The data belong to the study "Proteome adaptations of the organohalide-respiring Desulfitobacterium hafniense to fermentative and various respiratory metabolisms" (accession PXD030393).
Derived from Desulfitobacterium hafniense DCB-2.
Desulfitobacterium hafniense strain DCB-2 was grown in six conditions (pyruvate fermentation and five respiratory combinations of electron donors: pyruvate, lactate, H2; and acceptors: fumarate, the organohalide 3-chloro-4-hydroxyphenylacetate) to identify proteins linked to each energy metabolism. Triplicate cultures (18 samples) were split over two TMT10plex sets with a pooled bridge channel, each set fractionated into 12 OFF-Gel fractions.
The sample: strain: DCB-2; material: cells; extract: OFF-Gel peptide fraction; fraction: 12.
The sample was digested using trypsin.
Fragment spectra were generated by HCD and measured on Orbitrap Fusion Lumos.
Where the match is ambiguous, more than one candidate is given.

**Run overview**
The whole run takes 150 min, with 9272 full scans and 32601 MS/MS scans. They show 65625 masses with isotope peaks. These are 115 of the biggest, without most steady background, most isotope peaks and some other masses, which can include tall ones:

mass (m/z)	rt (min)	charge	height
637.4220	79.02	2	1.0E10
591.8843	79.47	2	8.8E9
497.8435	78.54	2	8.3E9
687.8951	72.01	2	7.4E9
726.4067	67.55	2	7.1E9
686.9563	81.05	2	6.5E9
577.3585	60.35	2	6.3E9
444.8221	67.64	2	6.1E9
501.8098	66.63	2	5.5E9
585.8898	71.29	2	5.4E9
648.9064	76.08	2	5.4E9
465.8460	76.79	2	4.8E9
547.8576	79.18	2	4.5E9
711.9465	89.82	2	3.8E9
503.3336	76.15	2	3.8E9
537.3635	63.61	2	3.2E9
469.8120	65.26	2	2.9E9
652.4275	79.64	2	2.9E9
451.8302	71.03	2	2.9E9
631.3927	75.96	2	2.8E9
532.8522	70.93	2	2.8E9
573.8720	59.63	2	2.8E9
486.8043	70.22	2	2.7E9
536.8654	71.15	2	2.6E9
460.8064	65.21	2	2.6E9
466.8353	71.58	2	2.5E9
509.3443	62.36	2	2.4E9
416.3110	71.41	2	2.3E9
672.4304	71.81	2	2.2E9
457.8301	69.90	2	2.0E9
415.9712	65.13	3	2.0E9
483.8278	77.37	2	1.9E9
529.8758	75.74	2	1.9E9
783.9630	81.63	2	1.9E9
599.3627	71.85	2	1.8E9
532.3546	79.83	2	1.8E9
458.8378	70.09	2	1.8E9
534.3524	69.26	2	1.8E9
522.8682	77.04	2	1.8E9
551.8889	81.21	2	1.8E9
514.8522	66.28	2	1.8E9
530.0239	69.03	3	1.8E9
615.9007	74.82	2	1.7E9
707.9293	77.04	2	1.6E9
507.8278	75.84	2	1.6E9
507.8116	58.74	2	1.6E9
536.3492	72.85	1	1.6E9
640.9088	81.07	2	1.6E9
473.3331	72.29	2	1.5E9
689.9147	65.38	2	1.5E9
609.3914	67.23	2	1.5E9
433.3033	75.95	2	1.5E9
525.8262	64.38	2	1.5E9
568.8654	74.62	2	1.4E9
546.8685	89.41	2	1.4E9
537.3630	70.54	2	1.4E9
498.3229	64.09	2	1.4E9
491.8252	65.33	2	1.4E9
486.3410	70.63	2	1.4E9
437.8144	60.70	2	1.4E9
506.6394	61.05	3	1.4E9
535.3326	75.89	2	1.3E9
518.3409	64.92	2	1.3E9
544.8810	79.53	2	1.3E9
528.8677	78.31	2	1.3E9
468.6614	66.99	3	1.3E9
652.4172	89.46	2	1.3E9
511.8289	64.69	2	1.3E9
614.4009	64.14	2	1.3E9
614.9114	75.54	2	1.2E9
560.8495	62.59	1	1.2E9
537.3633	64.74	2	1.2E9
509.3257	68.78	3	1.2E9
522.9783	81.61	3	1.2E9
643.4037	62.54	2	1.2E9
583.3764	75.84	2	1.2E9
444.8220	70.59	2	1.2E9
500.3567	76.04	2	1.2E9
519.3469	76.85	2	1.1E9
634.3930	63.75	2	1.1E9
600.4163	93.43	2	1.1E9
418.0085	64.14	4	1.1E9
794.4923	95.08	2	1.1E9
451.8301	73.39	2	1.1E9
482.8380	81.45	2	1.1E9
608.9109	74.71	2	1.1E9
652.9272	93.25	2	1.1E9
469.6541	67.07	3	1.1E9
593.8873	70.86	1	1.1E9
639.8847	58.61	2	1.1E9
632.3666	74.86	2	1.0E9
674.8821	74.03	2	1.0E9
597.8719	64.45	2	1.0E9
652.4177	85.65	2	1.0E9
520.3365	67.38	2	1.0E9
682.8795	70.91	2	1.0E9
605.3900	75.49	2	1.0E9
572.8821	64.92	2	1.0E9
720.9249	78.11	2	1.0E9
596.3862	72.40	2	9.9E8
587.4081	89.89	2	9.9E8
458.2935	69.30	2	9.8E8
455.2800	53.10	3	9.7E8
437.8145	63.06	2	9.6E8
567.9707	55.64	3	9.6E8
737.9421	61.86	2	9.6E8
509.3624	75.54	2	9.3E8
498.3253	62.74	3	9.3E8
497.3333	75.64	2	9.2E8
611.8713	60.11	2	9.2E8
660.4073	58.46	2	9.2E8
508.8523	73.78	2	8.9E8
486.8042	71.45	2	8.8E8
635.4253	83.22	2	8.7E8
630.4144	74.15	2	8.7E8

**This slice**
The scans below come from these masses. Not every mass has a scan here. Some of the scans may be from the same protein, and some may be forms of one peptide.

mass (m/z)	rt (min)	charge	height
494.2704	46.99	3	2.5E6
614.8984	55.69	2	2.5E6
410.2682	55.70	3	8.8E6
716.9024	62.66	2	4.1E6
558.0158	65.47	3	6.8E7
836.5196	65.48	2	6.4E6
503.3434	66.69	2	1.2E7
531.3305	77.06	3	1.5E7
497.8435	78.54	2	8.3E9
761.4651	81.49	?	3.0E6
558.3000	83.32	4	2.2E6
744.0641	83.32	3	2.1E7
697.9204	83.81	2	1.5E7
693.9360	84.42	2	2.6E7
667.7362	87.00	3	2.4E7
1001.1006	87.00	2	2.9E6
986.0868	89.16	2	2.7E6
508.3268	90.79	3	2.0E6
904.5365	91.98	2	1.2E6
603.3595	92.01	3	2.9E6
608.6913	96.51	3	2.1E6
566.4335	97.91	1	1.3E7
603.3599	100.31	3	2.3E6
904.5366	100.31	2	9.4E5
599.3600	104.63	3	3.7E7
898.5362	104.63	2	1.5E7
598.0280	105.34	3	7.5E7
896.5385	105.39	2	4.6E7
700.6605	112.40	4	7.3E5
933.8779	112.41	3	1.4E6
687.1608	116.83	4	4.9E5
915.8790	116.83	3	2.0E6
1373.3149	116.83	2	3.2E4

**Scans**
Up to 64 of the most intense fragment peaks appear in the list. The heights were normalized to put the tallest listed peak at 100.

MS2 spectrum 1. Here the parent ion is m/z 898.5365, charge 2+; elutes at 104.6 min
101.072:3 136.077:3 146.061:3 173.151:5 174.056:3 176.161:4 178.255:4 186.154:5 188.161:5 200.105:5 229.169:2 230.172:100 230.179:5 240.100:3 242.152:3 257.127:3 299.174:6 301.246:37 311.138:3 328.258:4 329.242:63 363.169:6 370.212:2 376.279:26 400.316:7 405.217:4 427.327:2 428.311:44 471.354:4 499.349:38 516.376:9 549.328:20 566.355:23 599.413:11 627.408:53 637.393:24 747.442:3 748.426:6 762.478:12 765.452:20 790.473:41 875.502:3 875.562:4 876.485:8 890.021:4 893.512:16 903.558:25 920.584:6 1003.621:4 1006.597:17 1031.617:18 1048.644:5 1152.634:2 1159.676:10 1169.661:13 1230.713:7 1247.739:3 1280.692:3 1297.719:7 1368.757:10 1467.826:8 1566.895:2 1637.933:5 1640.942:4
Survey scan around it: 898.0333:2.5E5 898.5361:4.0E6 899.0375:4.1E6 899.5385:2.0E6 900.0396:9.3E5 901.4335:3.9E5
Fragment ions: 376.279: y1 | 566.355: y2 | 637.393: y3 | 765.452: y4 | 893.512: y5 | 1006.597: y6 | 1169.661: y7 | 1297.719: y8 | 1368.757: y9 | 1467.826: y10 | 329.242: b1 | 428.311: b2 | 499.349: b3 | 627.408: b4 | 790.473: b5 | 903.558: b6 | 1031.617: b7 | 1159.676: b8 | 1230.713: b9 | 549.328: y2-17 | 747.442: y4-18 | 748.426: y4-17 | 876.485: y5-17 | 1152.634: y7-17 | 1280.692: y8-17 | 301.246: a1 | 400.316: a2 | 471.354: a3 | 599.413: a4 | 762.478: a5 | 875.562: a6 | 1003.621: a7 | 890.021: precursor-17^2 | 200.105: internal AQ | 242.152: internal LQ | 257.127: internal QQ | 299.174: internal VAQ | 363.169: internal AQY | 370.212: internal LQQ | 405.217: internal QYL | 101.072: imm Q | 136.077: imm Y | 230.172: intact tag
ID: [TMT6plex]-VVAQYLQQAW[Trp->Kynurenin]K[TMT6plex]
Certainty: strong, 90%
Other candidates: none
From: Extracellular solute-binding protein family 5 (Dhaf_3016, B8FZX8)

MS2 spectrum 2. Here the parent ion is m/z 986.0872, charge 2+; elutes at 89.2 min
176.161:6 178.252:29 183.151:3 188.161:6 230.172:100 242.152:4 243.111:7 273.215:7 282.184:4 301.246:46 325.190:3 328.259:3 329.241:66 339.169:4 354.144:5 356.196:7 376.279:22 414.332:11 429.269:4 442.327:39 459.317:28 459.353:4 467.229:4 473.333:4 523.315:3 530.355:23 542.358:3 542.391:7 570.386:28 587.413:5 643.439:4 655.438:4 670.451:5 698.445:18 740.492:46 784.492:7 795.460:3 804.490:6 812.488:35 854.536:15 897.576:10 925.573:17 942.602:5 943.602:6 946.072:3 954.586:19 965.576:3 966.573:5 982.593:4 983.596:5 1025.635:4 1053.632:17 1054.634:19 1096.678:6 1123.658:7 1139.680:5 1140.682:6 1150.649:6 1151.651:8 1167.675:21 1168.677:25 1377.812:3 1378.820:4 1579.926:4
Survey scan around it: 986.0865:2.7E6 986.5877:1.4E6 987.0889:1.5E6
Fragment ions: 376.279: y1 | 523.315: y2 | 804.490: y5 | 329.241: b1 | 442.327: b2 | 570.386: b3 | 698.445: b4 | 812.488: b5 | 925.573: b6 | 1053.632: b7 | 1167.675: b8 | 1377.812: b10 | 459.317: y2-64 | 530.355: y3-64 | 643.439: y4-64 | 740.492: y5-64 | 854.536: y6-64 | 982.593: y7-64 | 795.460: b5-17 | 1150.649: b8-17 | 301.246: a1 | 414.332: a2 | 542.391: a3 | 670.451: a4 | 784.492: a5 | 897.576: a6 | 1025.635: a7 | 1139.680: a8 | 242.152: internal IQ | 243.111: internal QN | 282.184: internal PLA | 325.190: internal NPL | 356.196: internal QNL | 230.172: intact tag | 1054.634: b7 isotope | 1140.682: a8 isotope | 1151.651: b8-17 isotope | 1168.677: b8 isotope | 1378.820: b10 isotope
ID: [TMT6plex]-VIQQNLQNPLAM[Oxidation]K[TMT6plex]
Certainty: very strong, 99%
Other candidates: none
From: Chaperone protein ClpB (clpB, B8FXB9)

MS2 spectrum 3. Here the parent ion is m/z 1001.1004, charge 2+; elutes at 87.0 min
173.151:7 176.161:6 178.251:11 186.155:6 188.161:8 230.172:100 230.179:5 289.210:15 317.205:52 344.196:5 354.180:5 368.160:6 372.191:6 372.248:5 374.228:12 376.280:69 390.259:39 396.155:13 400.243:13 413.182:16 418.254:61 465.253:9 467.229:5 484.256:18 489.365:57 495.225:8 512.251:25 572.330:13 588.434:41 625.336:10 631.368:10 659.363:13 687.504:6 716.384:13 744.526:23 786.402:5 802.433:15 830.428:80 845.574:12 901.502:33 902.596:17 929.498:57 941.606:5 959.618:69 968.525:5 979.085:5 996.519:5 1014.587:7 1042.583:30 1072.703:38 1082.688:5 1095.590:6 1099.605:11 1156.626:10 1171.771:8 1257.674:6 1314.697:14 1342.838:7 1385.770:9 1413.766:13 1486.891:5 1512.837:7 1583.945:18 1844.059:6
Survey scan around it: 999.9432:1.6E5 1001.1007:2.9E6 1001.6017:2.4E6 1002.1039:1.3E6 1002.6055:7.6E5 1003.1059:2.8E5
Fragment ions: 376.280: y1 | 489.365: y2 | 588.434: y3 | 687.504: y4 | 744.526: y5 | 845.574: y6 | 902.596: y7 | 959.618: y8 | 1072.703: y9 | 1171.771: y10 | 1342.838: y12 | 1486.891: y14 | 1583.945: y15 | 317.205: b1 | 418.254: b2 | 572.330: b4 | 659.363: b5 | 716.384: b6 | 830.428: b7 | 929.498: b8 | 1042.583: b9 | 1099.605: b10 | 1156.626: b11 | 1257.674: b12 | 1314.697: b13 | 1413.766: b14 | 1512.837: b15 | 941.606: y8-18 | 400.243: b2-18 | 289.210: a1 | 390.259: a2 | 631.368: a5 | 802.433: a7 | 901.502: a8 | 1014.587: a9 | 1385.770: a14 | 413.182: internal PGSGN | 512.251: internal PGSGNV | 230.172: intact tag
ID: [TMT6plex]-STPGSGNVIGGTGVVLK[TMT6plex]
Certainty: very strong, 99%
Other candidates: none
From: Amidohydrolase (Dhaf_1389, B8G2C7)

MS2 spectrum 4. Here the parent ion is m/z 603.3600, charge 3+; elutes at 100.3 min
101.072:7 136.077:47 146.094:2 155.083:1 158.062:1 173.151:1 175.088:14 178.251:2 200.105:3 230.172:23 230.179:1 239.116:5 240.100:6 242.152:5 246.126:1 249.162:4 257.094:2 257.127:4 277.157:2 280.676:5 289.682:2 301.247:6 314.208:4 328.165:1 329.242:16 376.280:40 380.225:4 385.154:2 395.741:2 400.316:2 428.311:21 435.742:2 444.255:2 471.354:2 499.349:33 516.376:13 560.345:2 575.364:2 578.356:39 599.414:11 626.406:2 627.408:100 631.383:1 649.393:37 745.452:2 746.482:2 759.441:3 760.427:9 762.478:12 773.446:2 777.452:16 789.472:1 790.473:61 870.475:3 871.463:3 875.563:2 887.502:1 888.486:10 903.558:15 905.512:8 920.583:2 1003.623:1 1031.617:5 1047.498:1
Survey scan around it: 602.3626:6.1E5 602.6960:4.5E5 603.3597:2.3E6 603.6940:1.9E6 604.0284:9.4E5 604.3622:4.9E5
Relative to scan 1, the neutral mass is about 12.00 Da heavier. The peaks in common include scan 1's b1, b2, b3, b4, b5, b6, b7 and y1. Shifted by that mass: that scan's y2 to 578.356, y3 to 649.393, y4 to 777.452, y5 to 905.512.
Fragment ions: 376.280: y1 | 578.356: y2 | 289.682: y2^2 | 649.393: y3 | 777.452: y4 | 905.512: y5 | 329.242: b1 | 428.311: b2 | 499.349: b3 | 627.408: b4 | 790.473: b5 | 903.558: b6 | 1031.617: b7 | 560.345: y2-18 | 631.383: y3-18 | 759.441: y4-18 | 760.427: y4-17 | 888.486: y5-17 | 773.446: b5-17 | 301.247: a1 | 400.316: a2 | 471.354: a3 | 599.414: a4 | 762.478: a5 | 875.563: a6 | 1003.623: a7 | 200.105: internal AQ | 242.152: internal LQ | 249.162: internal YL-28 | 257.127: internal QQ | 277.157: internal YL | 328.165: internal QQA | 101.072: imm Q | 136.077: imm Y | 230.172: intact tag
ID: [TMT6plex]-VVAQYLQQAW[Oxidation]K[TMT6plex]
Certainty: strong, 90%
Other candidates: none
From: Extracellular solute-binding protein family 5 (Dhaf_3016, B8FZX8)

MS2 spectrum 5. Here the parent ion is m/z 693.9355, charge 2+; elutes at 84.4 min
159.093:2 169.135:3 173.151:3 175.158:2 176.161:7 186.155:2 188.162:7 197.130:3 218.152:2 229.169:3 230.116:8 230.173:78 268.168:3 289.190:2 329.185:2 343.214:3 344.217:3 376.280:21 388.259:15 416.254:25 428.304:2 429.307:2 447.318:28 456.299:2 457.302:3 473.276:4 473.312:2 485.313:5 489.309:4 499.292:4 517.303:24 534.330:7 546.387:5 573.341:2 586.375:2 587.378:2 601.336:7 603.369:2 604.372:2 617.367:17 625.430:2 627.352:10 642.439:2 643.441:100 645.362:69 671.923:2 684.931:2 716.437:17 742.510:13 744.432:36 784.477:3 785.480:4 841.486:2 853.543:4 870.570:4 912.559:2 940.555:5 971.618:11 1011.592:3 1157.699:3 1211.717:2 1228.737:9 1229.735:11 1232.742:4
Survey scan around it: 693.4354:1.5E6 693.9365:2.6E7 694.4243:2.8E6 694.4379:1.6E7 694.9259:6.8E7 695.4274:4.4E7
Fragment ions: 376.280: y1 | 447.318: y2 | 546.387: y3 | 643.441: y4 | 742.510: y5 | 870.570: y6 | 971.618: y7 | 416.254: b1 | 517.303: b2 | 645.362: b3 | 744.432: b4 | 841.486: b5 | 940.555: b6 | 1011.592: b7 | 429.307: y2-18 | 625.430: y4-18 | 853.543: y6-17 | 499.292: b2-18 | 627.352: b3-18 | 388.259: a1 | 489.309: a2 | 617.367: a3 | 716.437: a4 | 912.559: a6 | 684.931: precursor-18^2 | 169.135: internal VP-28 | 197.130: internal VP | 230.116: internal TQ | 268.168: internal PVA | 329.185: internal TQV | 159.093: imm W | 230.173: intact tag
ID: [TMT6plex]-WTQVPVAK[TMT6plex]
Certainty: very strong, 99%
Other candidates: none
From: Chaperone protein ClpB (clpB, B8FXB9)

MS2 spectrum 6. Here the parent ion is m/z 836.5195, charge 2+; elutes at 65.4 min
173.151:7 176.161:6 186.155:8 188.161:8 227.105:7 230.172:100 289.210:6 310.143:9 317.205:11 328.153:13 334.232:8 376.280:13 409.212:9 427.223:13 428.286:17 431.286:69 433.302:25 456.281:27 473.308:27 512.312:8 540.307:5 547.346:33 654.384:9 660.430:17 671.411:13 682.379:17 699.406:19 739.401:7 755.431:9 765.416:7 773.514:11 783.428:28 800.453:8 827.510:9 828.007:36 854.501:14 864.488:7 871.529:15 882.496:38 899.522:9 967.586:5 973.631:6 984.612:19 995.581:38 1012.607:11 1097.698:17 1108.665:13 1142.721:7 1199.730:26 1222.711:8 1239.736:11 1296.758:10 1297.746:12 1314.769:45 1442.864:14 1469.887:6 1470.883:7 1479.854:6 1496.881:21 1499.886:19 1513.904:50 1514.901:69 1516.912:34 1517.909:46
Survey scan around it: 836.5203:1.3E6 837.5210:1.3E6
Fragment ions: 376.280: y1 | 433.302: y2 | 547.346: y3 | 660.430: y4 | 773.514: y5 | 973.631: y7 | 1199.730: y9 | 317.205: b1 | 473.308: b2 | 699.406: b4 | 800.453: b5 | 899.522: b6 | 1012.607: b7 | 1239.736: b9 | 1296.758: b10 | 428.286: y6-17^2 | 456.281: b2-17 | 682.379: b4-17 | 783.428: b5-17 | 882.496: b6-17 | 995.581: b7-17 | 1108.665: b8-17 | 1222.711: b9-17 | 289.210: a1 | 671.411: a4 | 871.529: a6 | 984.612: a7 | 827.510: precursor-18^2 | 828.007: precursor-17^2 | 310.143: internal PET-18 | 328.153: internal PET | 427.223: internal PETV | 540.307: internal PETVI | 230.172: intact tag
ID: [TMT6plex]-SRPETVIINGK[TMT6plex]
Certainty: very strong, 99%
Other candidates: none
From: Amidohydrolase (Dhaf_1389, B8G2C7)

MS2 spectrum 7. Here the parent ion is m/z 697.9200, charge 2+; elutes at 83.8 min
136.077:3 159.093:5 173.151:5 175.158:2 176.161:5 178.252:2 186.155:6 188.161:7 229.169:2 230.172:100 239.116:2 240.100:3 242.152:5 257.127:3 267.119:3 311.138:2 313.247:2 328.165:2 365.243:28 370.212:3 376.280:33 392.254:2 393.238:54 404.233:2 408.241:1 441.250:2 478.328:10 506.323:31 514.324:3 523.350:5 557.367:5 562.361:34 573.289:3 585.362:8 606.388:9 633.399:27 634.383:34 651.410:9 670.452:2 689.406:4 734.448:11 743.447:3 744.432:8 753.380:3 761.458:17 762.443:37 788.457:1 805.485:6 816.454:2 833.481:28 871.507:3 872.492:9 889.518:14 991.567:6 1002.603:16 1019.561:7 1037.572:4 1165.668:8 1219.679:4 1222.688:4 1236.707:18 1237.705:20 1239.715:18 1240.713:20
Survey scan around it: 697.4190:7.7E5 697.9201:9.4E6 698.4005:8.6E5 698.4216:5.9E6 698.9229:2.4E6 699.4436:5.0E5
Fragment ions: 376.280: y1 | 562.361: y2 | 633.399: y3 | 761.458: y4 | 889.518: y5 | 1002.603: y6 | 393.238: b1 | 506.323: b2 | 634.383: b3 | 762.443: b4 | 833.481: b5 | 1019.561: b6 | 743.447: y4-18 | 872.492: y5-17 | 744.432: b4-18 | 816.454: b5-17 | 365.243: a1 | 478.328: a2 | 606.388: a3 | 734.448: a4 | 805.485: a5 | 991.567: a6 | 689.406: precursor-17^2 | 242.152: internal LQ | 257.127: internal QQ | 328.165: internal QQA | 370.212: internal LQQ | 441.250: internal LQQA | 136.077: imm Y | 159.093: imm W | 230.172: intact tag
ID: [TMT6plex]-YLQQAWK[TMT6plex]
Certainty: very strong, 99%
Other candidates: none
From: Extracellular solute-binding protein family 5 (Dhaf_3016, B8FZX8)

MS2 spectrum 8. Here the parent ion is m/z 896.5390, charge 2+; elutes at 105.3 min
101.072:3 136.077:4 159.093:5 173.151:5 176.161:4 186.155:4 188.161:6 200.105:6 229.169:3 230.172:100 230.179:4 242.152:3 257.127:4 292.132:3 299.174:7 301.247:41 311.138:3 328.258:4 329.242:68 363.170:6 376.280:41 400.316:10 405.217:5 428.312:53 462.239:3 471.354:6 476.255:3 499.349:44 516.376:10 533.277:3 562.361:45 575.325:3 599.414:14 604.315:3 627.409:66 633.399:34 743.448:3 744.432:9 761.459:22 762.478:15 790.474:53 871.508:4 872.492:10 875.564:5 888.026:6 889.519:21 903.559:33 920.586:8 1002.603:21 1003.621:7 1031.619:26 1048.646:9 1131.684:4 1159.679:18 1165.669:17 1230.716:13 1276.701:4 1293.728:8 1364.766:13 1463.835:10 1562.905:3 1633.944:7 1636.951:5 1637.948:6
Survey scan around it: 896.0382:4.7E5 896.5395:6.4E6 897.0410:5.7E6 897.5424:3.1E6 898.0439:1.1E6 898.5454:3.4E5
Compared with scan 1, this peptide measures about 4.00 Da lighter. Shared peaks include scan 1's b3, b4, b5, b6, b7, b8, b9 and y1. Shifted by that mass: that scan's y2 to 562.361, y3 to 633.399, y4 to 761.459, y5 to 889.519, y6 to 1002.603.
Fragment ions: 376.280: y1 | 562.361: y2 | 633.399: y3 | 761.459: y4 | 889.519: y5 | 1002.603: y6 | 1165.669: y7 | 1293.728: y8 | 1364.766: y9 | 1463.835: y10 | 329.242: b1 | 428.312: b2 | 499.349: b3 | 627.409: b4 | 790.474: b5 | 903.559: b6 | 1031.619: b7 | 1159.679: b8 | 1230.716: b9 | 743.448: y4-18 | 744.432: y4-17 | 872.492: y5-17 | 1276.701: y8-17 | 301.247: a1 | 400.316: a2 | 471.354: a3 | 599.414: a4 | 762.478: a5 | 875.564: a6 | 1003.621: a7 | 1131.684: a8 | 888.026: precursor-17^2 | 200.105: internal AQ | 242.152: internal LQ | 257.127: internal QQ | 292.132: internal QY | 299.174: internal VAQ | 363.170: internal AQY | 405.217: internal QYL | 462.239: internal VAQY | 476.255: internal AQYL | 533.277: internal QYLQ | 101.072: imm Q | 136.077: imm Y | 159.093: imm W | 230.172: intact tag
ID: [TMT6plex]-VVAQYLQQAWK[TMT6plex]
Certainty: very strong, 99%
Other candidates: none
From: Extracellular solute-binding protein family 5 (Dhaf_3016, B8FZX8)

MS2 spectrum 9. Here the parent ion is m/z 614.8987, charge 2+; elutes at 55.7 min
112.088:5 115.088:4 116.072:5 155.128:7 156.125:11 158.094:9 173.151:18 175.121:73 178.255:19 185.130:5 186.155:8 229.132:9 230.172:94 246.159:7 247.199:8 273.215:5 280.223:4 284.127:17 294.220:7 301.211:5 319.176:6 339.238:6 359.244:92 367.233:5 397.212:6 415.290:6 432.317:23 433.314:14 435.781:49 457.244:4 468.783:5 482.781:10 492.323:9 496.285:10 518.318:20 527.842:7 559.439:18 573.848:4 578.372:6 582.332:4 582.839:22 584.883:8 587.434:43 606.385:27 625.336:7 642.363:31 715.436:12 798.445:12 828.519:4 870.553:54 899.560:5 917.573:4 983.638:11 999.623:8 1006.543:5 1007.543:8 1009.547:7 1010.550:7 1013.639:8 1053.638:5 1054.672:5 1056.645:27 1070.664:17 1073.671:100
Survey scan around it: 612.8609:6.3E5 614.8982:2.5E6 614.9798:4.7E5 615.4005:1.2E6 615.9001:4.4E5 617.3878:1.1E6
Fragment ions: 175.121: y1 | 246.159: y2 | 359.244: y3 | 642.363: y6 | 587.434: b1 | 870.553: b4 | 435.781: b4^2 | 983.638: b5 | 492.323: b5^2 | 1054.672: b6 | 527.842: b6^2 | 158.094: y1-17 | 229.132: y2-17 | 457.244: y4-17 | 625.336: y6-17 | 559.439: a1 | 606.385: precursor-17^2 | 185.130: internal LA | 284.127: internal PAD | 397.212: internal PADL | 112.088: imm R-17 | 230.172: intact tag
ID: [TMT6plex]-K[TMT6plex]PADLAR
Certainty: strong, 85%
Other candidates: none
From: Dipicolinic acid synthetase, A subunit (Dhaf_3662, B8FQZ2)

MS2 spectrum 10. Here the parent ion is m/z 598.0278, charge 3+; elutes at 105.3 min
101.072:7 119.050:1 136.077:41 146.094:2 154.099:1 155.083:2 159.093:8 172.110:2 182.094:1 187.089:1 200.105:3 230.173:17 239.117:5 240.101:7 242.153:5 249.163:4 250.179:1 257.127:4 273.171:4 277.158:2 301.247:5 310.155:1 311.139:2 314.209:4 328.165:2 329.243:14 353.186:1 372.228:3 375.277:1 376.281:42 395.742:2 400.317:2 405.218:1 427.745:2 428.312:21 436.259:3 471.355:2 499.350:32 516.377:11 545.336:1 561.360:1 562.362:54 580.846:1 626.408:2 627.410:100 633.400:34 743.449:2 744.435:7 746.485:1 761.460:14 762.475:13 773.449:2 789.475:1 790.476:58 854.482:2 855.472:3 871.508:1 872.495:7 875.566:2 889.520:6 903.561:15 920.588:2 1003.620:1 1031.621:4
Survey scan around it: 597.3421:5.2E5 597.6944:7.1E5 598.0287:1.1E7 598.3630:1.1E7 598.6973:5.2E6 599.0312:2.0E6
Same neutral mass as scan 8, at another charge and at about the same time. The peaks in common include scan 8's b5, b6, b7, y1, y2, y3, y4 and y5.
Fragment ions: 376.281: y1 | 562.362: y2 | 633.400: y3 | 761.460: y4 | 889.520: y5 | 329.243: b1 | 428.312: b2 | 499.350: b3 | 627.410: b4 | 790.476: b5 | 903.561: b6 | 1031.621: b7 | 545.336: y2-17 | 273.171: y2-17^2 | 743.449: y4-18 | 744.435: y4-17 | 872.495: y5-17 | 773.449: b5-17 | 301.247: a1 | 400.317: a2 | 471.355: a3 | 762.475: a5 | 875.566: a6 | 1003.620: a7 | 172.110: internal AQ-28 | 200.105: internal AQ | 242.153: internal LQ | 249.163: internal YL-28 | 257.127: internal QQ | 277.158: internal YL | 328.165: internal QQA | 405.218: internal QYL | 101.072: imm Q | 136.077: imm Y | 159.093: imm W | 230.173: intact tag
ID: [TMT6plex]-VVAQYLQQAWK[TMT6plex]
Certainty: very strong, 99%
Other candidates: none
From: Extracellular solute-binding protein family 5 (Dhaf_3016, B8FZX8)

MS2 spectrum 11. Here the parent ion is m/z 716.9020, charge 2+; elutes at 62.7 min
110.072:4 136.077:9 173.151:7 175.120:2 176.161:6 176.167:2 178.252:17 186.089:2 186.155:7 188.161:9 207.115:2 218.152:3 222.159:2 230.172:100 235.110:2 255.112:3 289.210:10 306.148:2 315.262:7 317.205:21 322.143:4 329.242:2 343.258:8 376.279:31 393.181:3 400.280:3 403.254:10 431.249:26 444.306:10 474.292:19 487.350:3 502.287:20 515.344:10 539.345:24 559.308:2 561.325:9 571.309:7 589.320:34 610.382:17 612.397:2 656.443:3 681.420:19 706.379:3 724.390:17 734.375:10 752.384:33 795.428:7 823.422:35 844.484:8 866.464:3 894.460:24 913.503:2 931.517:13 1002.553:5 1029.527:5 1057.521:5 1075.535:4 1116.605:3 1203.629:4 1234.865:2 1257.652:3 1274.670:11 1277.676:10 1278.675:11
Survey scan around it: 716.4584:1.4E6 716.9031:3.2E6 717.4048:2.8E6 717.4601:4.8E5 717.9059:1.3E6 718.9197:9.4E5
Fragment ions: 376.279: y1 | 539.345: y2 | 610.382: y3 | 681.420: y4 | 844.484: y5 | 931.517: y6 | 1002.553: y7 | 1116.605: y8 | 317.205: b1 | 431.249: b2 | 502.287: b3 | 589.320: b4 | 752.384: b5 | 823.422: b6 | 894.460: b7 | 1057.521: b8 | 913.503: y6-18 | 571.309: b4-18 | 734.375: b5-18 | 289.210: a1 | 403.254: a2 | 474.292: a3 | 561.325: a4 | 724.390: a5 | 795.428: a6 | 866.464: a7 | 1029.527: a8 | 186.089: internal NA | 207.115: internal YA-28 | 235.110: internal YA | 306.148: internal YAA | 322.143: internal ASY | 393.181: internal ASYA | 136.077: imm Y | 230.172: intact tag
ID: [TMT6plex]-SNASYAAYK[TMT6plex]
Certainty: very strong, 99%
Other candidates: none
From: Extracellular solute-binding protein family 5 (Dhaf_3016, B8FZX8)

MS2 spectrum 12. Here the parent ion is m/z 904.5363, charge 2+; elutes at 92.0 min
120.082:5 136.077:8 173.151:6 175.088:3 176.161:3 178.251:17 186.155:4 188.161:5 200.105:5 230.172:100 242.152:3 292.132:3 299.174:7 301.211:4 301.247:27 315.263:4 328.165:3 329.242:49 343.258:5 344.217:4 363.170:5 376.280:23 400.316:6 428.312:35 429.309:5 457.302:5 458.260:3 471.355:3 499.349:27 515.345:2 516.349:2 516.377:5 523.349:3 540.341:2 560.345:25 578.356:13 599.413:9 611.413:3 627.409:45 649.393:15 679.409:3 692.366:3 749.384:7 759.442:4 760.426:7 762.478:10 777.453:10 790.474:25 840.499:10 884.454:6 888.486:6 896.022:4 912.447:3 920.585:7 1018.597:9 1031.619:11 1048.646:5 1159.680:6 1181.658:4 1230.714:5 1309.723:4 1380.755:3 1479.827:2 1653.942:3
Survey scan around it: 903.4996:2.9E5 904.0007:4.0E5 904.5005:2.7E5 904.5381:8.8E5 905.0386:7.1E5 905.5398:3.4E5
The same neutral mass as scan 4, at another charge, but 8 min earlier. Recurring here: that scan's b3, b4, b5, b7, y1, y2, y3 and y4.
Fragment ions: 376.280: y1 | 578.356: y2 | 649.393: y3 | 777.453: y4 | 1018.597: y6 | 1181.658: y7 | 1309.723: y8 | 1380.755: y9 | 1479.827: y10 | 329.242: b1 | 428.312: b2 | 499.349: b3 | 627.409: b4 | 790.474: b5 | 1031.619: b7 | 1159.680: b8 | 1230.714: b9 | 560.345: y2-18 | 759.442: y4-18 | 760.426: y4-17 | 888.486: y5-17 | 301.247: a1 | 400.316: a2 | 471.355: a3 | 599.413: a4 | 762.478: a5 | 896.022: precursor-17^2 | 200.105: internal AQ | 242.152: internal LQ | 292.132: internal QY | 299.174: internal VAQ | 328.165: internal QQA | 363.170: internal AQY | 136.077: imm Y | 230.172: intact tag
ID: [TMT6plex]-VVAQYLQQAW[Oxidation]K[TMT6plex]
Certainty: strong, 90%
Other candidates: none
From: Extracellular solute-binding protein family 5 (Dhaf_3016, B8FZX8)

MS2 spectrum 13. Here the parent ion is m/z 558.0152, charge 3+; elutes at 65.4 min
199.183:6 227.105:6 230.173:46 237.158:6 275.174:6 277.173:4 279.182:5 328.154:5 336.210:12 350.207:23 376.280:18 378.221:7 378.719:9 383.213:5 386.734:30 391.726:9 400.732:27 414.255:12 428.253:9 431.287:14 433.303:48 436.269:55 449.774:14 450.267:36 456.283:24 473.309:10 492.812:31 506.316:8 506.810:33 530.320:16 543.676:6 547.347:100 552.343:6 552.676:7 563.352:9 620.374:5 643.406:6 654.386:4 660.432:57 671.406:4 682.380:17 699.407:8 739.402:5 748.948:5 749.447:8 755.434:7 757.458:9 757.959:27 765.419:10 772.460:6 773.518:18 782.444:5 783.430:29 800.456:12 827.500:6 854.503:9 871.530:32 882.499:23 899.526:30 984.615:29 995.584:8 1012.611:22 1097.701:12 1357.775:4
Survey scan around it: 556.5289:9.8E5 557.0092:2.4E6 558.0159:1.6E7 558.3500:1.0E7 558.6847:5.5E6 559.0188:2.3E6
Same neutral mass as scan 6, at another charge and at about the same time. Recurring here: that scan's b5, b6, b7, y1, y2, y3, y4 and y5.
Fragment ions: 376.280: y1 | 433.303: y2 | 547.347: y3 | 660.432: y4 | 773.518: y5 | 473.309: b2 | 237.158: b2^2 | 699.407: b4 | 350.207: b4^2 | 800.456: b5 | 400.732: b5^2 | 899.526: b6 | 450.267: b6^2 | 1012.611: b7 | 506.810: b7^2 | 563.352: b8^2 | 620.374: b9^2 | 530.320: y3-17 | 643.406: y4-17 | 456.283: b2-17 | 277.173: b3-17^2 | 682.380: b4-17 | 782.444: b5-18 | 783.430: b5-17 | 391.726: b5-18^2 | 882.499: b6-17 | 995.584: b7-17 | 772.460: a5 | 871.530: a6 | 984.615: a7 | 552.343: precursor-17^3 | 227.105: internal PE | 328.154: internal PET | 230.173: intact tag | 552.676: precursor-17^3 isotope
ID: [TMT6plex]-SRPETVIINGK[TMT6plex]
Certainty: very strong, 99%
Other candidates: none
From: Amidohydrolase (Dhaf_1389, B8G2C7)

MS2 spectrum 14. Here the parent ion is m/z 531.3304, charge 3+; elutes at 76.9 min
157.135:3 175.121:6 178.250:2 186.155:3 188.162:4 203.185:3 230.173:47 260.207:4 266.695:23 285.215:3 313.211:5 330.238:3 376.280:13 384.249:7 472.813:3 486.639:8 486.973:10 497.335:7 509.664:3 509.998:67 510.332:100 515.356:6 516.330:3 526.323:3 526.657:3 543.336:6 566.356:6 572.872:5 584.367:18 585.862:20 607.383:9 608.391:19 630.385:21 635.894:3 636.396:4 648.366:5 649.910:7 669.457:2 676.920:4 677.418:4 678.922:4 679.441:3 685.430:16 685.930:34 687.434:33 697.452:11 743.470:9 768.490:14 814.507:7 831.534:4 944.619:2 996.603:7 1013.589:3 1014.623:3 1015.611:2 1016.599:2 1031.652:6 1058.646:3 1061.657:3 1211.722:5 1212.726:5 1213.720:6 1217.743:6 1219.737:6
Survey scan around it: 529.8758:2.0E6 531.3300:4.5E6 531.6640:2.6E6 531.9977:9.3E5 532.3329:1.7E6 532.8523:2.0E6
Fragment ions: 376.280: y1 | 266.695: y2^2 | 831.534: y5 | 944.619: y6 | 472.813: y6^2 | 1031.652: y7 | 516.330: y7^2 | 572.872: y8^2 | 608.391: y9^2 | 648.366: b4 | 515.356: y2-17 | 630.385: y3-17 | 743.470: y4-17 | 814.507: y5-17 | 1014.623: y7-17 | 384.249: b2-64 | 497.335: b3-64 | 584.367: b4-64 | 697.452: b5-64 | 768.490: b6-64 | 996.603: b8-64 | 509.998: precursor-64^3 | 230.173: intact tag | 510.332: precursor-64^3 isotope
ID: [TMT6plex]-M[Oxidation]ALSLAIDRK[TMT6plex]
Certainty: very strong, 99%
Other candidates: none
From: Extracellular solute-binding protein family 5 (Dhaf_3016, B8FZX8)

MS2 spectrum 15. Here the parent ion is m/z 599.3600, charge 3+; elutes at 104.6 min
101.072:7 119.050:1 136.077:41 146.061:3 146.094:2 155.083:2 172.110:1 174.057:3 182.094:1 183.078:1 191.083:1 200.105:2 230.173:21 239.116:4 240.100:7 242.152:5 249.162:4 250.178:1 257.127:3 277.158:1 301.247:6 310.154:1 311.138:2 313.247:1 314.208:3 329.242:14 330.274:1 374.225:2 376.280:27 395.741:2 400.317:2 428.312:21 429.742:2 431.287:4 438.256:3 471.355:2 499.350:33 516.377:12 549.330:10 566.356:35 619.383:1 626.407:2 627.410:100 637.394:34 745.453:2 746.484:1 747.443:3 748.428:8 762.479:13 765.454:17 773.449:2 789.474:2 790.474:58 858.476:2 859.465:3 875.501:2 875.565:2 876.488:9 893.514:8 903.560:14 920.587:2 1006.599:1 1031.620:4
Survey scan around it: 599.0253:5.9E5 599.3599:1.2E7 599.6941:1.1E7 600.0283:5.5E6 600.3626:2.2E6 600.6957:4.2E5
Same neutral mass as scan 1, at another charge and at about the same time. Shared peaks include that scan's b6, b7, y1, y2, y3, y4, y5 and y6.
Fragment ions: 376.280: y1 | 566.356: y2 | 637.394: y3 | 765.454: y4 | 893.514: y5 | 1006.599: y6 | 329.242: b1 | 428.312: b2 | 499.350: b3 | 627.410: b4 | 790.474: b5 | 903.560: b6 | 1031.620: b7 | 549.330: y2-17 | 619.383: y3-18 | 747.443: y4-18 | 748.428: y4-17 | 876.488: y5-17 | 773.449: b5-17 | 301.247: a1 | 400.317: a2 | 471.355: a3 | 762.479: a5 | 875.565: a6 | 172.110: internal AQ-28 | 200.105: internal AQ | 242.152: internal LQ | 249.162: internal YL-28 | 257.127: internal QQ | 277.158: internal YL | 101.072: imm Q | 136.077: imm Y | 230.173: intact tag
ID: [TMT6plex]-VVAQYLQQAW[Trp->Kynurenin]K[TMT6plex]
Certainty: strong, 90%
Other candidates: none
From: Extracellular solute-binding protein family 5 (Dhaf_3016, B8FZX8)

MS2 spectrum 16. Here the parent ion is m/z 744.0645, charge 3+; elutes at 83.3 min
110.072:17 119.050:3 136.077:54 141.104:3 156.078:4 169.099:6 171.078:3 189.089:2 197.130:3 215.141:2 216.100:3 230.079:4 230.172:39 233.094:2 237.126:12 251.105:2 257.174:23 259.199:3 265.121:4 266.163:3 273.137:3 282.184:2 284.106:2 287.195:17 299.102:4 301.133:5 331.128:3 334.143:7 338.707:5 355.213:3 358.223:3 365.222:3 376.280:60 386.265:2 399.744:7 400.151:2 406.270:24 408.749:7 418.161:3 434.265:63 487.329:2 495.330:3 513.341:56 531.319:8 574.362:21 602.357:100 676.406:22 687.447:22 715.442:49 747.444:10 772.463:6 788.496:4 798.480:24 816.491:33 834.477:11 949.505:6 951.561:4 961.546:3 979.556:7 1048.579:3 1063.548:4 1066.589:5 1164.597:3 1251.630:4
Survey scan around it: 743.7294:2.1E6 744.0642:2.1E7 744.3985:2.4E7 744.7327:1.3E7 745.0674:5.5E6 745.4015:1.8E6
Fragment ions: 376.280: y1 | 513.341: y2 | 257.174: y2^2 | 676.406: y3 | 338.707: y3^2 | 747.444: y4 | 834.477: y5 | 949.505: y6 | 1063.548: y7 | 1164.597: y8 | 1251.630: y9 | 287.195: b1 | 434.265: b2 | 531.319: b3 | 602.357: b4 | 715.442: b5 | 816.491: b6 | 979.556: b7 | 1066.589: b8 | 495.330: y2-18 | 798.480: b6-18 | 961.546: b7-18 | 1048.579: b8-18 | 259.199: a1 | 406.270: a2 | 574.362: a4 | 687.447: a5 | 788.496: a6 | 951.561: a7 | 141.104: internal PA-28 | 169.099: internal PA | 171.078: internal ST-18 | 189.089: internal ST | 197.130: internal IT-18 | 215.141: internal IT | 216.100: internal TN | 230.079: internal ND | 233.094: internal YS-18 | 237.126: internal TY-28 | 251.105: internal YS | 265.121: internal TY | 273.137: internal YH-28 | 282.184: internal PAI | 301.133: internal YH | 331.128: internal TND | 418.161: internal STND | 110.072: imm H | 136.077: imm Y | 230.172: intact tag
ID: [TMT6plex]-GFPAITYSTNDSAYHK[TMT6plex]
Certainty: very strong, 99%
Other candidates: none
From: Extracellular solute-binding protein family 5 (Dhaf_3016, B8FZX8)

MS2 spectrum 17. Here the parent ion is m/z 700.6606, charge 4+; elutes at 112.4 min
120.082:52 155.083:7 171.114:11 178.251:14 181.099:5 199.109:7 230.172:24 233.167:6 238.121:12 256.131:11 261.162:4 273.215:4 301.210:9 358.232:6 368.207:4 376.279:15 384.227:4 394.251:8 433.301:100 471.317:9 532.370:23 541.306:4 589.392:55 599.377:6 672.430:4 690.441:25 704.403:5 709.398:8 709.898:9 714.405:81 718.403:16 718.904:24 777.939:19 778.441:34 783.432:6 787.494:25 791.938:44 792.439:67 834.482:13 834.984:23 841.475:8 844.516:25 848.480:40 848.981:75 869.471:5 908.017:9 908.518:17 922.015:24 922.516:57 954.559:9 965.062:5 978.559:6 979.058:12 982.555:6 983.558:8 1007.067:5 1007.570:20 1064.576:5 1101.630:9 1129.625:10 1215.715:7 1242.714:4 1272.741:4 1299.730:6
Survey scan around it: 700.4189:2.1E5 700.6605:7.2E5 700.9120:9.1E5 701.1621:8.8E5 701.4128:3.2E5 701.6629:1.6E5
Fragment ions: 376.279: y1 | 433.301: y2 | 532.370: y3 | 589.392: y4 | 690.441: y5 | 787.494: y6 | 394.251: y6^2 | 844.516: y7 | 301.210: b1 | 358.232: b2 | 471.317: b3 | 599.377: b4 | 714.405: b5 | 541.306: b8^2 | 718.403: b12^2 | 791.938: b13^2 | 848.480: b14^2 | 922.015: b15^2 | 978.559: b16^2 | 1007.067: b17^2 | 672.430: y5-18 | 1064.576: b8-17 | 709.398: b12-18^2 | 273.215: a1 | 155.083: internal GP | 171.114: internal GL | 181.099: internal PT-18 | 199.109: internal PT | 233.167: internal FL-28 | 238.121: internal GPT-18 | 256.131: internal GPT | 261.162: internal FL | 368.207: internal PNR | 120.082: imm F | 230.172: intact tag | 709.898: b12-18^2 isotope | 718.904: b12^2 isotope | 792.439: b13^2 isotope | 848.981: b14^2 isotope | 979.058: b16^2 isotope
ID: [TMT6plex]-AGLQDPNRPLGSFLFLGPTGVGK[TMT6plex]
Certainty: very strong, 99%
Other candidates: none
From: Chaperone protein ClpB (clpB, B8FXB9)

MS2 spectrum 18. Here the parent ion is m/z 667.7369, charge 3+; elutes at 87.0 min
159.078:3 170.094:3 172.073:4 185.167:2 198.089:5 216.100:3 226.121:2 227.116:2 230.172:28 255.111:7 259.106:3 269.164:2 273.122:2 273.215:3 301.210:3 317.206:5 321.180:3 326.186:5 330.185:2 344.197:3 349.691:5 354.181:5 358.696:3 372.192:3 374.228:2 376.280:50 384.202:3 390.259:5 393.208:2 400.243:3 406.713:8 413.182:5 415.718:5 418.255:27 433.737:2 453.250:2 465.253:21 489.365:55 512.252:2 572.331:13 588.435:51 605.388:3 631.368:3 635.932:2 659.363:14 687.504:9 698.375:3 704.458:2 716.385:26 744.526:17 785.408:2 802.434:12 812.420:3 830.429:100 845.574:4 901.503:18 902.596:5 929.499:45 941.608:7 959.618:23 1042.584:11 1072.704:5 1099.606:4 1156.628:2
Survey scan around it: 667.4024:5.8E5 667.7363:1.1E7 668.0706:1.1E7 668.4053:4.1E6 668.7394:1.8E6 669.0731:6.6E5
The same neutral mass as scan 3, at another charge and at about the same time. Recurring here: scan 3's y2, y3, y4, y5, y6, y7, y8 and y9.
Fragment ions: 376.280: y1 | 489.365: y2 | 588.435: y3 | 687.504: y4 | 744.526: y5 | 845.574: y6 | 902.596: y7 | 959.618: y8 | 1072.704: y9 | 317.206: b1 | 418.255: b2 | 572.331: b4 | 659.363: b5 | 716.385: b6 | 830.429: b7 | 929.499: b8 | 1042.584: b9 | 1099.606: b10 | 1156.628: b11 | 941.608: y8-18 | 400.243: b2-18 | 698.375: b6-18 | 812.420: b7-18 | 390.259: a2 | 631.368: a5 | 802.434: a7 | 901.503: a8 | 159.078: internal GT | 172.073: internal GN | 198.089: internal GGT-18 | 216.100: internal GGT | 259.106: internal SGN | 273.122: internal GGTG | 413.182: internal PGSGN | 512.252: internal PGSGNV | 230.172: intact tag
ID: [TMT6plex]-STPGSGNVIGGTGVVLK[TMT6plex]
Certainty: very strong, 99%
Other candidates: none
From: Amidohydrolase (Dhaf_1389, B8G2C7)

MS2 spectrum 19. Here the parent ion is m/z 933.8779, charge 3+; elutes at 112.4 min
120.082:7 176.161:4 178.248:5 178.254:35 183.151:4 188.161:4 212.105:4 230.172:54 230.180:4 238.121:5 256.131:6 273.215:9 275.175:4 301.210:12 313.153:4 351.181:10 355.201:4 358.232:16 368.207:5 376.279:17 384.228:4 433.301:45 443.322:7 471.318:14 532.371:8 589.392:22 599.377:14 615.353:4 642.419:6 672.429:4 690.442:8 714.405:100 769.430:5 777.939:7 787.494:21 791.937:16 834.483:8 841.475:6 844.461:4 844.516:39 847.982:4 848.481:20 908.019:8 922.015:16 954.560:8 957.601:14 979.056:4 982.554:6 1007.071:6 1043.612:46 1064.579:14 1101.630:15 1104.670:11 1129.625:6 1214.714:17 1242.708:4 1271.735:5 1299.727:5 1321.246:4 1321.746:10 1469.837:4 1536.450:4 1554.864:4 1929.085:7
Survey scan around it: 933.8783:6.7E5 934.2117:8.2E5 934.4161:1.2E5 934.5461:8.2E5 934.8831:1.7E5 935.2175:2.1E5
Same neutral mass as scan 17, at another charge and at about the same time. The peaks in common include that scan's b17^2, y1, y2, y3, y4, y5, y6 and y7.
Fragment ions: 376.279: y1 | 433.301: y2 | 532.371: y3 | 589.392: y4 | 690.442: y5 | 787.494: y6 | 844.516: y7 | 957.601: y8 | 1104.670: y9 | 1043.612: y18^2 | 301.210: b1 | 358.232: b2 | 471.318: b3 | 599.377: b4 | 714.405: b5 | 791.937: b13^2 | 848.481: b14^2 | 922.015: b15^2 | 1007.071: b17^2 | 672.429: y5-18 | 1064.579: b8-17 | 273.215: a1 | 443.322: a3 | 212.105: internal PN | 238.121: internal GPT-18 | 256.131: internal GPT | 313.153: internal GPTG | 355.201: internal PLGS | 368.207: internal PNR | 615.353: internal PLGSFL | 120.082: imm F | 230.172: intact tag
ID: [TMT6plex]-AGLQDPNRPLGSFLFLGPTGVGK[TMT6plex]
Certainty: very strong, 99%
Other candidates: none
From: Chaperone protein ClpB (clpB, B8FXB9)

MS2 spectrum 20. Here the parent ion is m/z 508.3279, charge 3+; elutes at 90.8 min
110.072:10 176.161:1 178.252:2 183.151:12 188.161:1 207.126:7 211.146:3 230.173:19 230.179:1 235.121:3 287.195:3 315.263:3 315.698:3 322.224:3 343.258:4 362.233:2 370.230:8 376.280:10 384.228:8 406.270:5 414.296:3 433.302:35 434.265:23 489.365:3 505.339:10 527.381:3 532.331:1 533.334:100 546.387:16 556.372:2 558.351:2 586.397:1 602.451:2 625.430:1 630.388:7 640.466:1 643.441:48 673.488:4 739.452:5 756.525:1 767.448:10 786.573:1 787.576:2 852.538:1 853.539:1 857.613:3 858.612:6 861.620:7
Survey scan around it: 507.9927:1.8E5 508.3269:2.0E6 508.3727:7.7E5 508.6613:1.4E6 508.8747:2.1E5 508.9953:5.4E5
Fragment ions: 376.280: y1 | 433.302: y2 | 546.387: y3 | 643.441: y4 | 322.224: y4^2 | 756.525: y5 | 287.195: b1 | 434.265: b2 | 533.334: b3 | 630.388: b4 | 767.448: b5 | 384.228: b5^2 | 625.430: y4-18 | 406.270: a2 | 505.339: a3 | 739.452: a5 | 183.151: internal IP-28 | 207.126: internal PH-28 | 211.146: internal IP | 235.121: internal PH | 110.072: imm H | 230.173: intact tag
ID: [TMT6plex]-GFVPHIPIGK[TMT6plex]
Certainty: very strong, 99%
Other candidates: none
From: TRAP dicarboxylate transporter, DctM subunit (Dhaf_1243, B8G185)

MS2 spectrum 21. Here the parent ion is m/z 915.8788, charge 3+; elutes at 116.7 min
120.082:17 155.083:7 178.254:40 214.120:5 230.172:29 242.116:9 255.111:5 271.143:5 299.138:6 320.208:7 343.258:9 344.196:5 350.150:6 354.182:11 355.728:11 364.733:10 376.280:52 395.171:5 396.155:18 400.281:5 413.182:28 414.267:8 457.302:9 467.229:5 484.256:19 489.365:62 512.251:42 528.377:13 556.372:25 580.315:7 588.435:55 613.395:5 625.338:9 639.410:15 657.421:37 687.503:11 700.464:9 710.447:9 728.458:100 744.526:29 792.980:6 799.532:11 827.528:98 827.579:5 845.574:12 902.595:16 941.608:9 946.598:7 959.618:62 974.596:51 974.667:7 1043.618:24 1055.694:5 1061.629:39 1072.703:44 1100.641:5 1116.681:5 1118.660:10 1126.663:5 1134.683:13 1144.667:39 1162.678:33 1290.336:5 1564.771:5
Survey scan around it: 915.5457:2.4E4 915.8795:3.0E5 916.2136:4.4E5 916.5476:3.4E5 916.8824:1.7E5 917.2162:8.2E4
Relative to scan 18, this peptide measures about 744.43 Da heavier. Shared peaks include that scan's y2, y3, y4, y5, y6, y7, y8 and y9. Moved by the same mass: scan 18's b1 to 1061.629 (b9 here), b2 to 1162.678 (b10 here).
Fragment ions: 376.280: y1 | 489.365: y2 | 588.435: y3 | 687.503: y4 | 744.526: y5 | 845.574: y6 | 902.595: y7 | 959.618: y8 | 1072.703: y9 | 343.258: b1 | 400.281: b2 | 457.302: b3 | 556.372: b4 | 657.421: b5 | 728.458: b6 | 827.528: b7 | 974.596: b8 | 1061.629: b9 | 1162.678: b10 | 941.608: y8-18 | 639.410: b5-18 | 710.447: b6-18 | 1043.618: b9-18 | 1144.667: b10-18 | 528.377: a4 | 700.464: a6 | 799.532: a7 | 946.598: a8 | 1134.683: a10 | 155.083: internal PG | 214.120: internal NV | 242.116: internal PGS | 271.143: internal GNV | 299.138: internal PGSG | 413.182: internal PGSGN | 512.251: internal PGSGNV | 120.082: imm F | 230.172: intact tag
ID: [TMT6plex]-LGGVTAVFSTPGSGNVIGGTGVVLK[TMT6plex]
Certainty: very strong, 99%
Other candidates: none
From: Amidohydrolase (Dhaf_1389, B8G2C7)

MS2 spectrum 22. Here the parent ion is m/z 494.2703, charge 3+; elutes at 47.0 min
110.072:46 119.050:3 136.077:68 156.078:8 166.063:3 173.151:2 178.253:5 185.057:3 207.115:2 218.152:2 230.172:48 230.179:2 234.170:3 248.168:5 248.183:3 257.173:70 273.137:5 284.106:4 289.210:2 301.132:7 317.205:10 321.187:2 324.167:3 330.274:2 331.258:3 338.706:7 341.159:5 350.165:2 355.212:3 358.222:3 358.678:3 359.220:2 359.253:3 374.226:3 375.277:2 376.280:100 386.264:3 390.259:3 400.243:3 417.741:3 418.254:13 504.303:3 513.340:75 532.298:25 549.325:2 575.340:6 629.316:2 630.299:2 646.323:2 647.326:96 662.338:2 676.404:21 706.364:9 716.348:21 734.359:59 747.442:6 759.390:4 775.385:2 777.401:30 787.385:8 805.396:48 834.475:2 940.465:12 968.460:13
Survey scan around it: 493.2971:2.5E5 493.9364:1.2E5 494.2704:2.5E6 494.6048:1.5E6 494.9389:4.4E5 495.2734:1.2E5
Compared with scan 16, this peptide measures about 749.38 Da lighter. The peaks in common include that scan's y1, y2, y2^2, y3, y3^2, y4 and y5. Moved by the same mass: that scan's b8 to 317.205 (b1 here).
Fragment ions: 376.280: y1 | 513.340: y2 | 257.173: y2^2 | 676.404: y3 | 338.706: y3^2 | 747.442: y4 | 374.226: y4^2 | 834.475: y5 | 417.741: y5^2 | 317.205: b1 | 418.254: b2 | 532.298: b3 | 647.326: b4 | 734.359: b5 | 805.396: b6 | 968.460: b7 | 359.253: y1-17 | 400.243: b2-18 | 629.316: b4-18 | 630.299: b4-17 | 716.348: b5-18 | 787.385: b6-18 | 289.210: a1 | 390.259: a2 | 504.303: a3 | 706.364: a5 | 777.401: a6 | 940.465: a7 | 273.137: internal YH-28 | 301.132: internal YH | 110.072: imm H | 136.077: imm Y | 230.172: intact tag
ID: [TMT6plex]-STNDSAYHK[TMT6plex]
Certainty: very strong, 99%
Other candidates: none
From: Extracellular solute-binding protein family 5 (Dhaf_3016, B8FZX8)

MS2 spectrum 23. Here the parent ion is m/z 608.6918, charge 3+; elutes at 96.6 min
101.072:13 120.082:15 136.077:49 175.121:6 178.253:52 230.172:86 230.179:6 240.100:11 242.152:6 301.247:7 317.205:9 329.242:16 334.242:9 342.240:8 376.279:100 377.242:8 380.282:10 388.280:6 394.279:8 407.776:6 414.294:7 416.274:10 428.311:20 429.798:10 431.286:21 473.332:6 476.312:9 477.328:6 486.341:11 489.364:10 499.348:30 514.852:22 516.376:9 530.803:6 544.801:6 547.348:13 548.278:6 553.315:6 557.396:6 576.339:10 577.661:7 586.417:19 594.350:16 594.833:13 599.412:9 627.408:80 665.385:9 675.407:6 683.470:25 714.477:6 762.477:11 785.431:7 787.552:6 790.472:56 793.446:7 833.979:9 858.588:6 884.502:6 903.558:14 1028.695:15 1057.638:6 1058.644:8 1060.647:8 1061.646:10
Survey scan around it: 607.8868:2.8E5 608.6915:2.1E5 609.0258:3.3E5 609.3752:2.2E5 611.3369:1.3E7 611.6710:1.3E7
Compared with scan 8, the neutral mass is about 31.99 Da heavier. Recurring here: scan 8's b1, b2, b3, b4, b5, b6 and y1. Shifted by that mass: that scan's y2 to 594.350, y3 to 665.385, y4 to 793.446.
Fragment ions: 376.279: y1 | 594.350: y2 | 665.385: y3 | 793.446: y4 | 329.242: b1 | 428.311: b2 | 499.348: b3 | 627.408: b4 | 790.472: b5 | 903.558: b6 | 576.339: y2-18 | 301.247: a1 | 599.412: a4 | 762.477: a5 | 101.072: imm Q | 136.077: imm Y | 230.172: intact tag
ID: [TMT6plex]-VVAQYLQQAW[Dioxidation]K[TMT6plex]
Certainty: strong, 90%
Other candidates: none
From: Extracellular solute-binding protein family 5 (Dhaf_3016, B8FZX8)

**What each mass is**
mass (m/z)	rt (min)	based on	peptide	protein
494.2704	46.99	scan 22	[TMT6plex]-STNDSAYHK[TMT6plex]	Extracellular solute-binding protein family 5 (B8FZX8)
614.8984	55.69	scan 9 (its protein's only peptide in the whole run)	[TMT6plex]-K[TMT6plex]PADLAR	Dipicolinic acid synthetase, A subunit (B8FQZ2) (rests on one peptide)
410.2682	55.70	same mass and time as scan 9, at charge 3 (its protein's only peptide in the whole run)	[TMT6plex]-K[TMT6plex]PADLAR	Dipicolinic acid synthetase, A subunit (B8FQZ2) (rests on one peptide)
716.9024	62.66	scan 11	[TMT6plex]-SNASYAAYK[TMT6plex]	Extracellular solute-binding protein family 5 (B8FZX8)
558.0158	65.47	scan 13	[TMT6plex]-SRPETVIINGK[TMT6plex]	Amidohydrolase (B8G2C7)
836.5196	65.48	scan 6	[TMT6plex]-SRPETVIINGK[TMT6plex]	Amidohydrolase (B8G2C7)
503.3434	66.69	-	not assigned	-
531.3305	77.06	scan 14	[TMT6plex]-M[Oxidation]ALSLAIDRK[TMT6plex]	Extracellular solute-binding protein family 5 (B8FZX8)
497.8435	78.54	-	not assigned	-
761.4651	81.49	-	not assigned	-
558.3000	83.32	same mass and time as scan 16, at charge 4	[TMT6plex]-GFPAITYSTNDSAYHK[TMT6plex]	Extracellular solute-binding protein family 5 (B8FZX8)
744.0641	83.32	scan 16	[TMT6plex]-GFPAITYSTNDSAYHK[TMT6plex]	Extracellular solute-binding protein family 5 (B8FZX8)
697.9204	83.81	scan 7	[TMT6plex]-YLQQAWK[TMT6plex]	Extracellular solute-binding protein family 5 (B8FZX8)
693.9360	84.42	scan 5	[TMT6plex]-WTQVPVAK[TMT6plex]	clpB
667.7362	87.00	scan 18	[TMT6plex]-STPGSGNVIGGTGVVLK[TMT6plex]	Amidohydrolase (B8G2C7)
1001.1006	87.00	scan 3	[TMT6plex]-STPGSGNVIGGTGVVLK[TMT6plex]	Amidohydrolase (B8G2C7)
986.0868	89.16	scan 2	[TMT6plex]-VIQQNLQNPLAM[Oxidation]K[TMT6plex]	clpB
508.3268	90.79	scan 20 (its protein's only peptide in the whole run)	[TMT6plex]-GFVPHIPIGK[TMT6plex]	TRAP dicarboxylate transporter, DctM subunit (B8G185) (rests on one peptide)
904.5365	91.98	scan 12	[TMT6plex]-VVAQYLQQAW[Oxidation]K[TMT6plex]	Extracellular solute-binding protein family 5 (B8FZX8)
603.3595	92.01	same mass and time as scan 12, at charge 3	[TMT6plex]-VVAQYLQQAW[Oxidation]K[TMT6plex]	Extracellular solute-binding protein family 5 (B8FZX8)
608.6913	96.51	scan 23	[TMT6plex]-VVAQYLQQAW[Dioxidation]K[TMT6plex]	Extracellular solute-binding protein family 5 (B8FZX8)
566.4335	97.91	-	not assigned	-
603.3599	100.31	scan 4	[TMT6plex]-VVAQYLQQAW[Oxidation]K[TMT6plex]	Extracellular solute-binding protein family 5 (B8FZX8)
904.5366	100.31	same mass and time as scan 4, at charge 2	[TMT6plex]-VVAQYLQQAW[Oxidation]K[TMT6plex]	Extracellular solute-binding protein family 5 (B8FZX8)
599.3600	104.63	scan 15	[TMT6plex]-VVAQYLQQAW[Trp->Kynurenin]K[TMT6plex]	Extracellular solute-binding protein family 5 (B8FZX8)
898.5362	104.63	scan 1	[TMT6plex]-VVAQYLQQAW[Trp->Kynurenin]K[TMT6plex]	Extracellular solute-binding protein family 5 (B8FZX8)
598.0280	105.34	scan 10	[TMT6plex]-VVAQYLQQAWK[TMT6plex]	Extracellular solute-binding protein family 5 (B8FZX8)
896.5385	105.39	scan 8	[TMT6plex]-VVAQYLQQAWK[TMT6plex]	Extracellular solute-binding protein family 5 (B8FZX8)
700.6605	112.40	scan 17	[TMT6plex]-AGLQDPNRPLGSFLFLGPTGVGK[TMT6plex]	clpB
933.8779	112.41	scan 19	[TMT6plex]-AGLQDPNRPLGSFLFLGPTGVGK[TMT6plex]	clpB
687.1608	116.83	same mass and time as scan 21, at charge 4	[TMT6plex]-LGGVTAVFSTPGSGNVIGGTGVVLK[TMT6plex]	Amidohydrolase (B8G2C7)
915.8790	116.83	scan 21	[TMT6plex]-LGGVTAVFSTPGSGNVIGGTGVVLK[TMT6plex]	Amidohydrolase (B8G2C7)
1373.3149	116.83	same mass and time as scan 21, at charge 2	[TMT6plex]-LGGVTAVFSTPGSGNVIGGTGVVLK[TMT6plex]	Amidohydrolase (B8G2C7)

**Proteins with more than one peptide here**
- Scans 1, 4, 7, 8, 10, 11, 12, 14, 15, 16, 22 and 23: 6 peptides of Extracellular solute-binding protein family 5 (Dhaf_3016, B8FZX8). These scans cover residues 253-261, 312-321 and 388-414 of its 545 residues.
- Scans 2, 5, 17 and 19: 3 peptides of Chaperone protein ClpB (clpB, B8FXB9). These scans cover residues 546-553, 592-614 and 824-836 of its 864 residues.
- Scans 3, 6, 13, 18 and 21: 3 peptides of Amidohydrolase (Dhaf_1389, B8G2C7). These scans cover residues 110-134 and 375-385 of its 389 residues.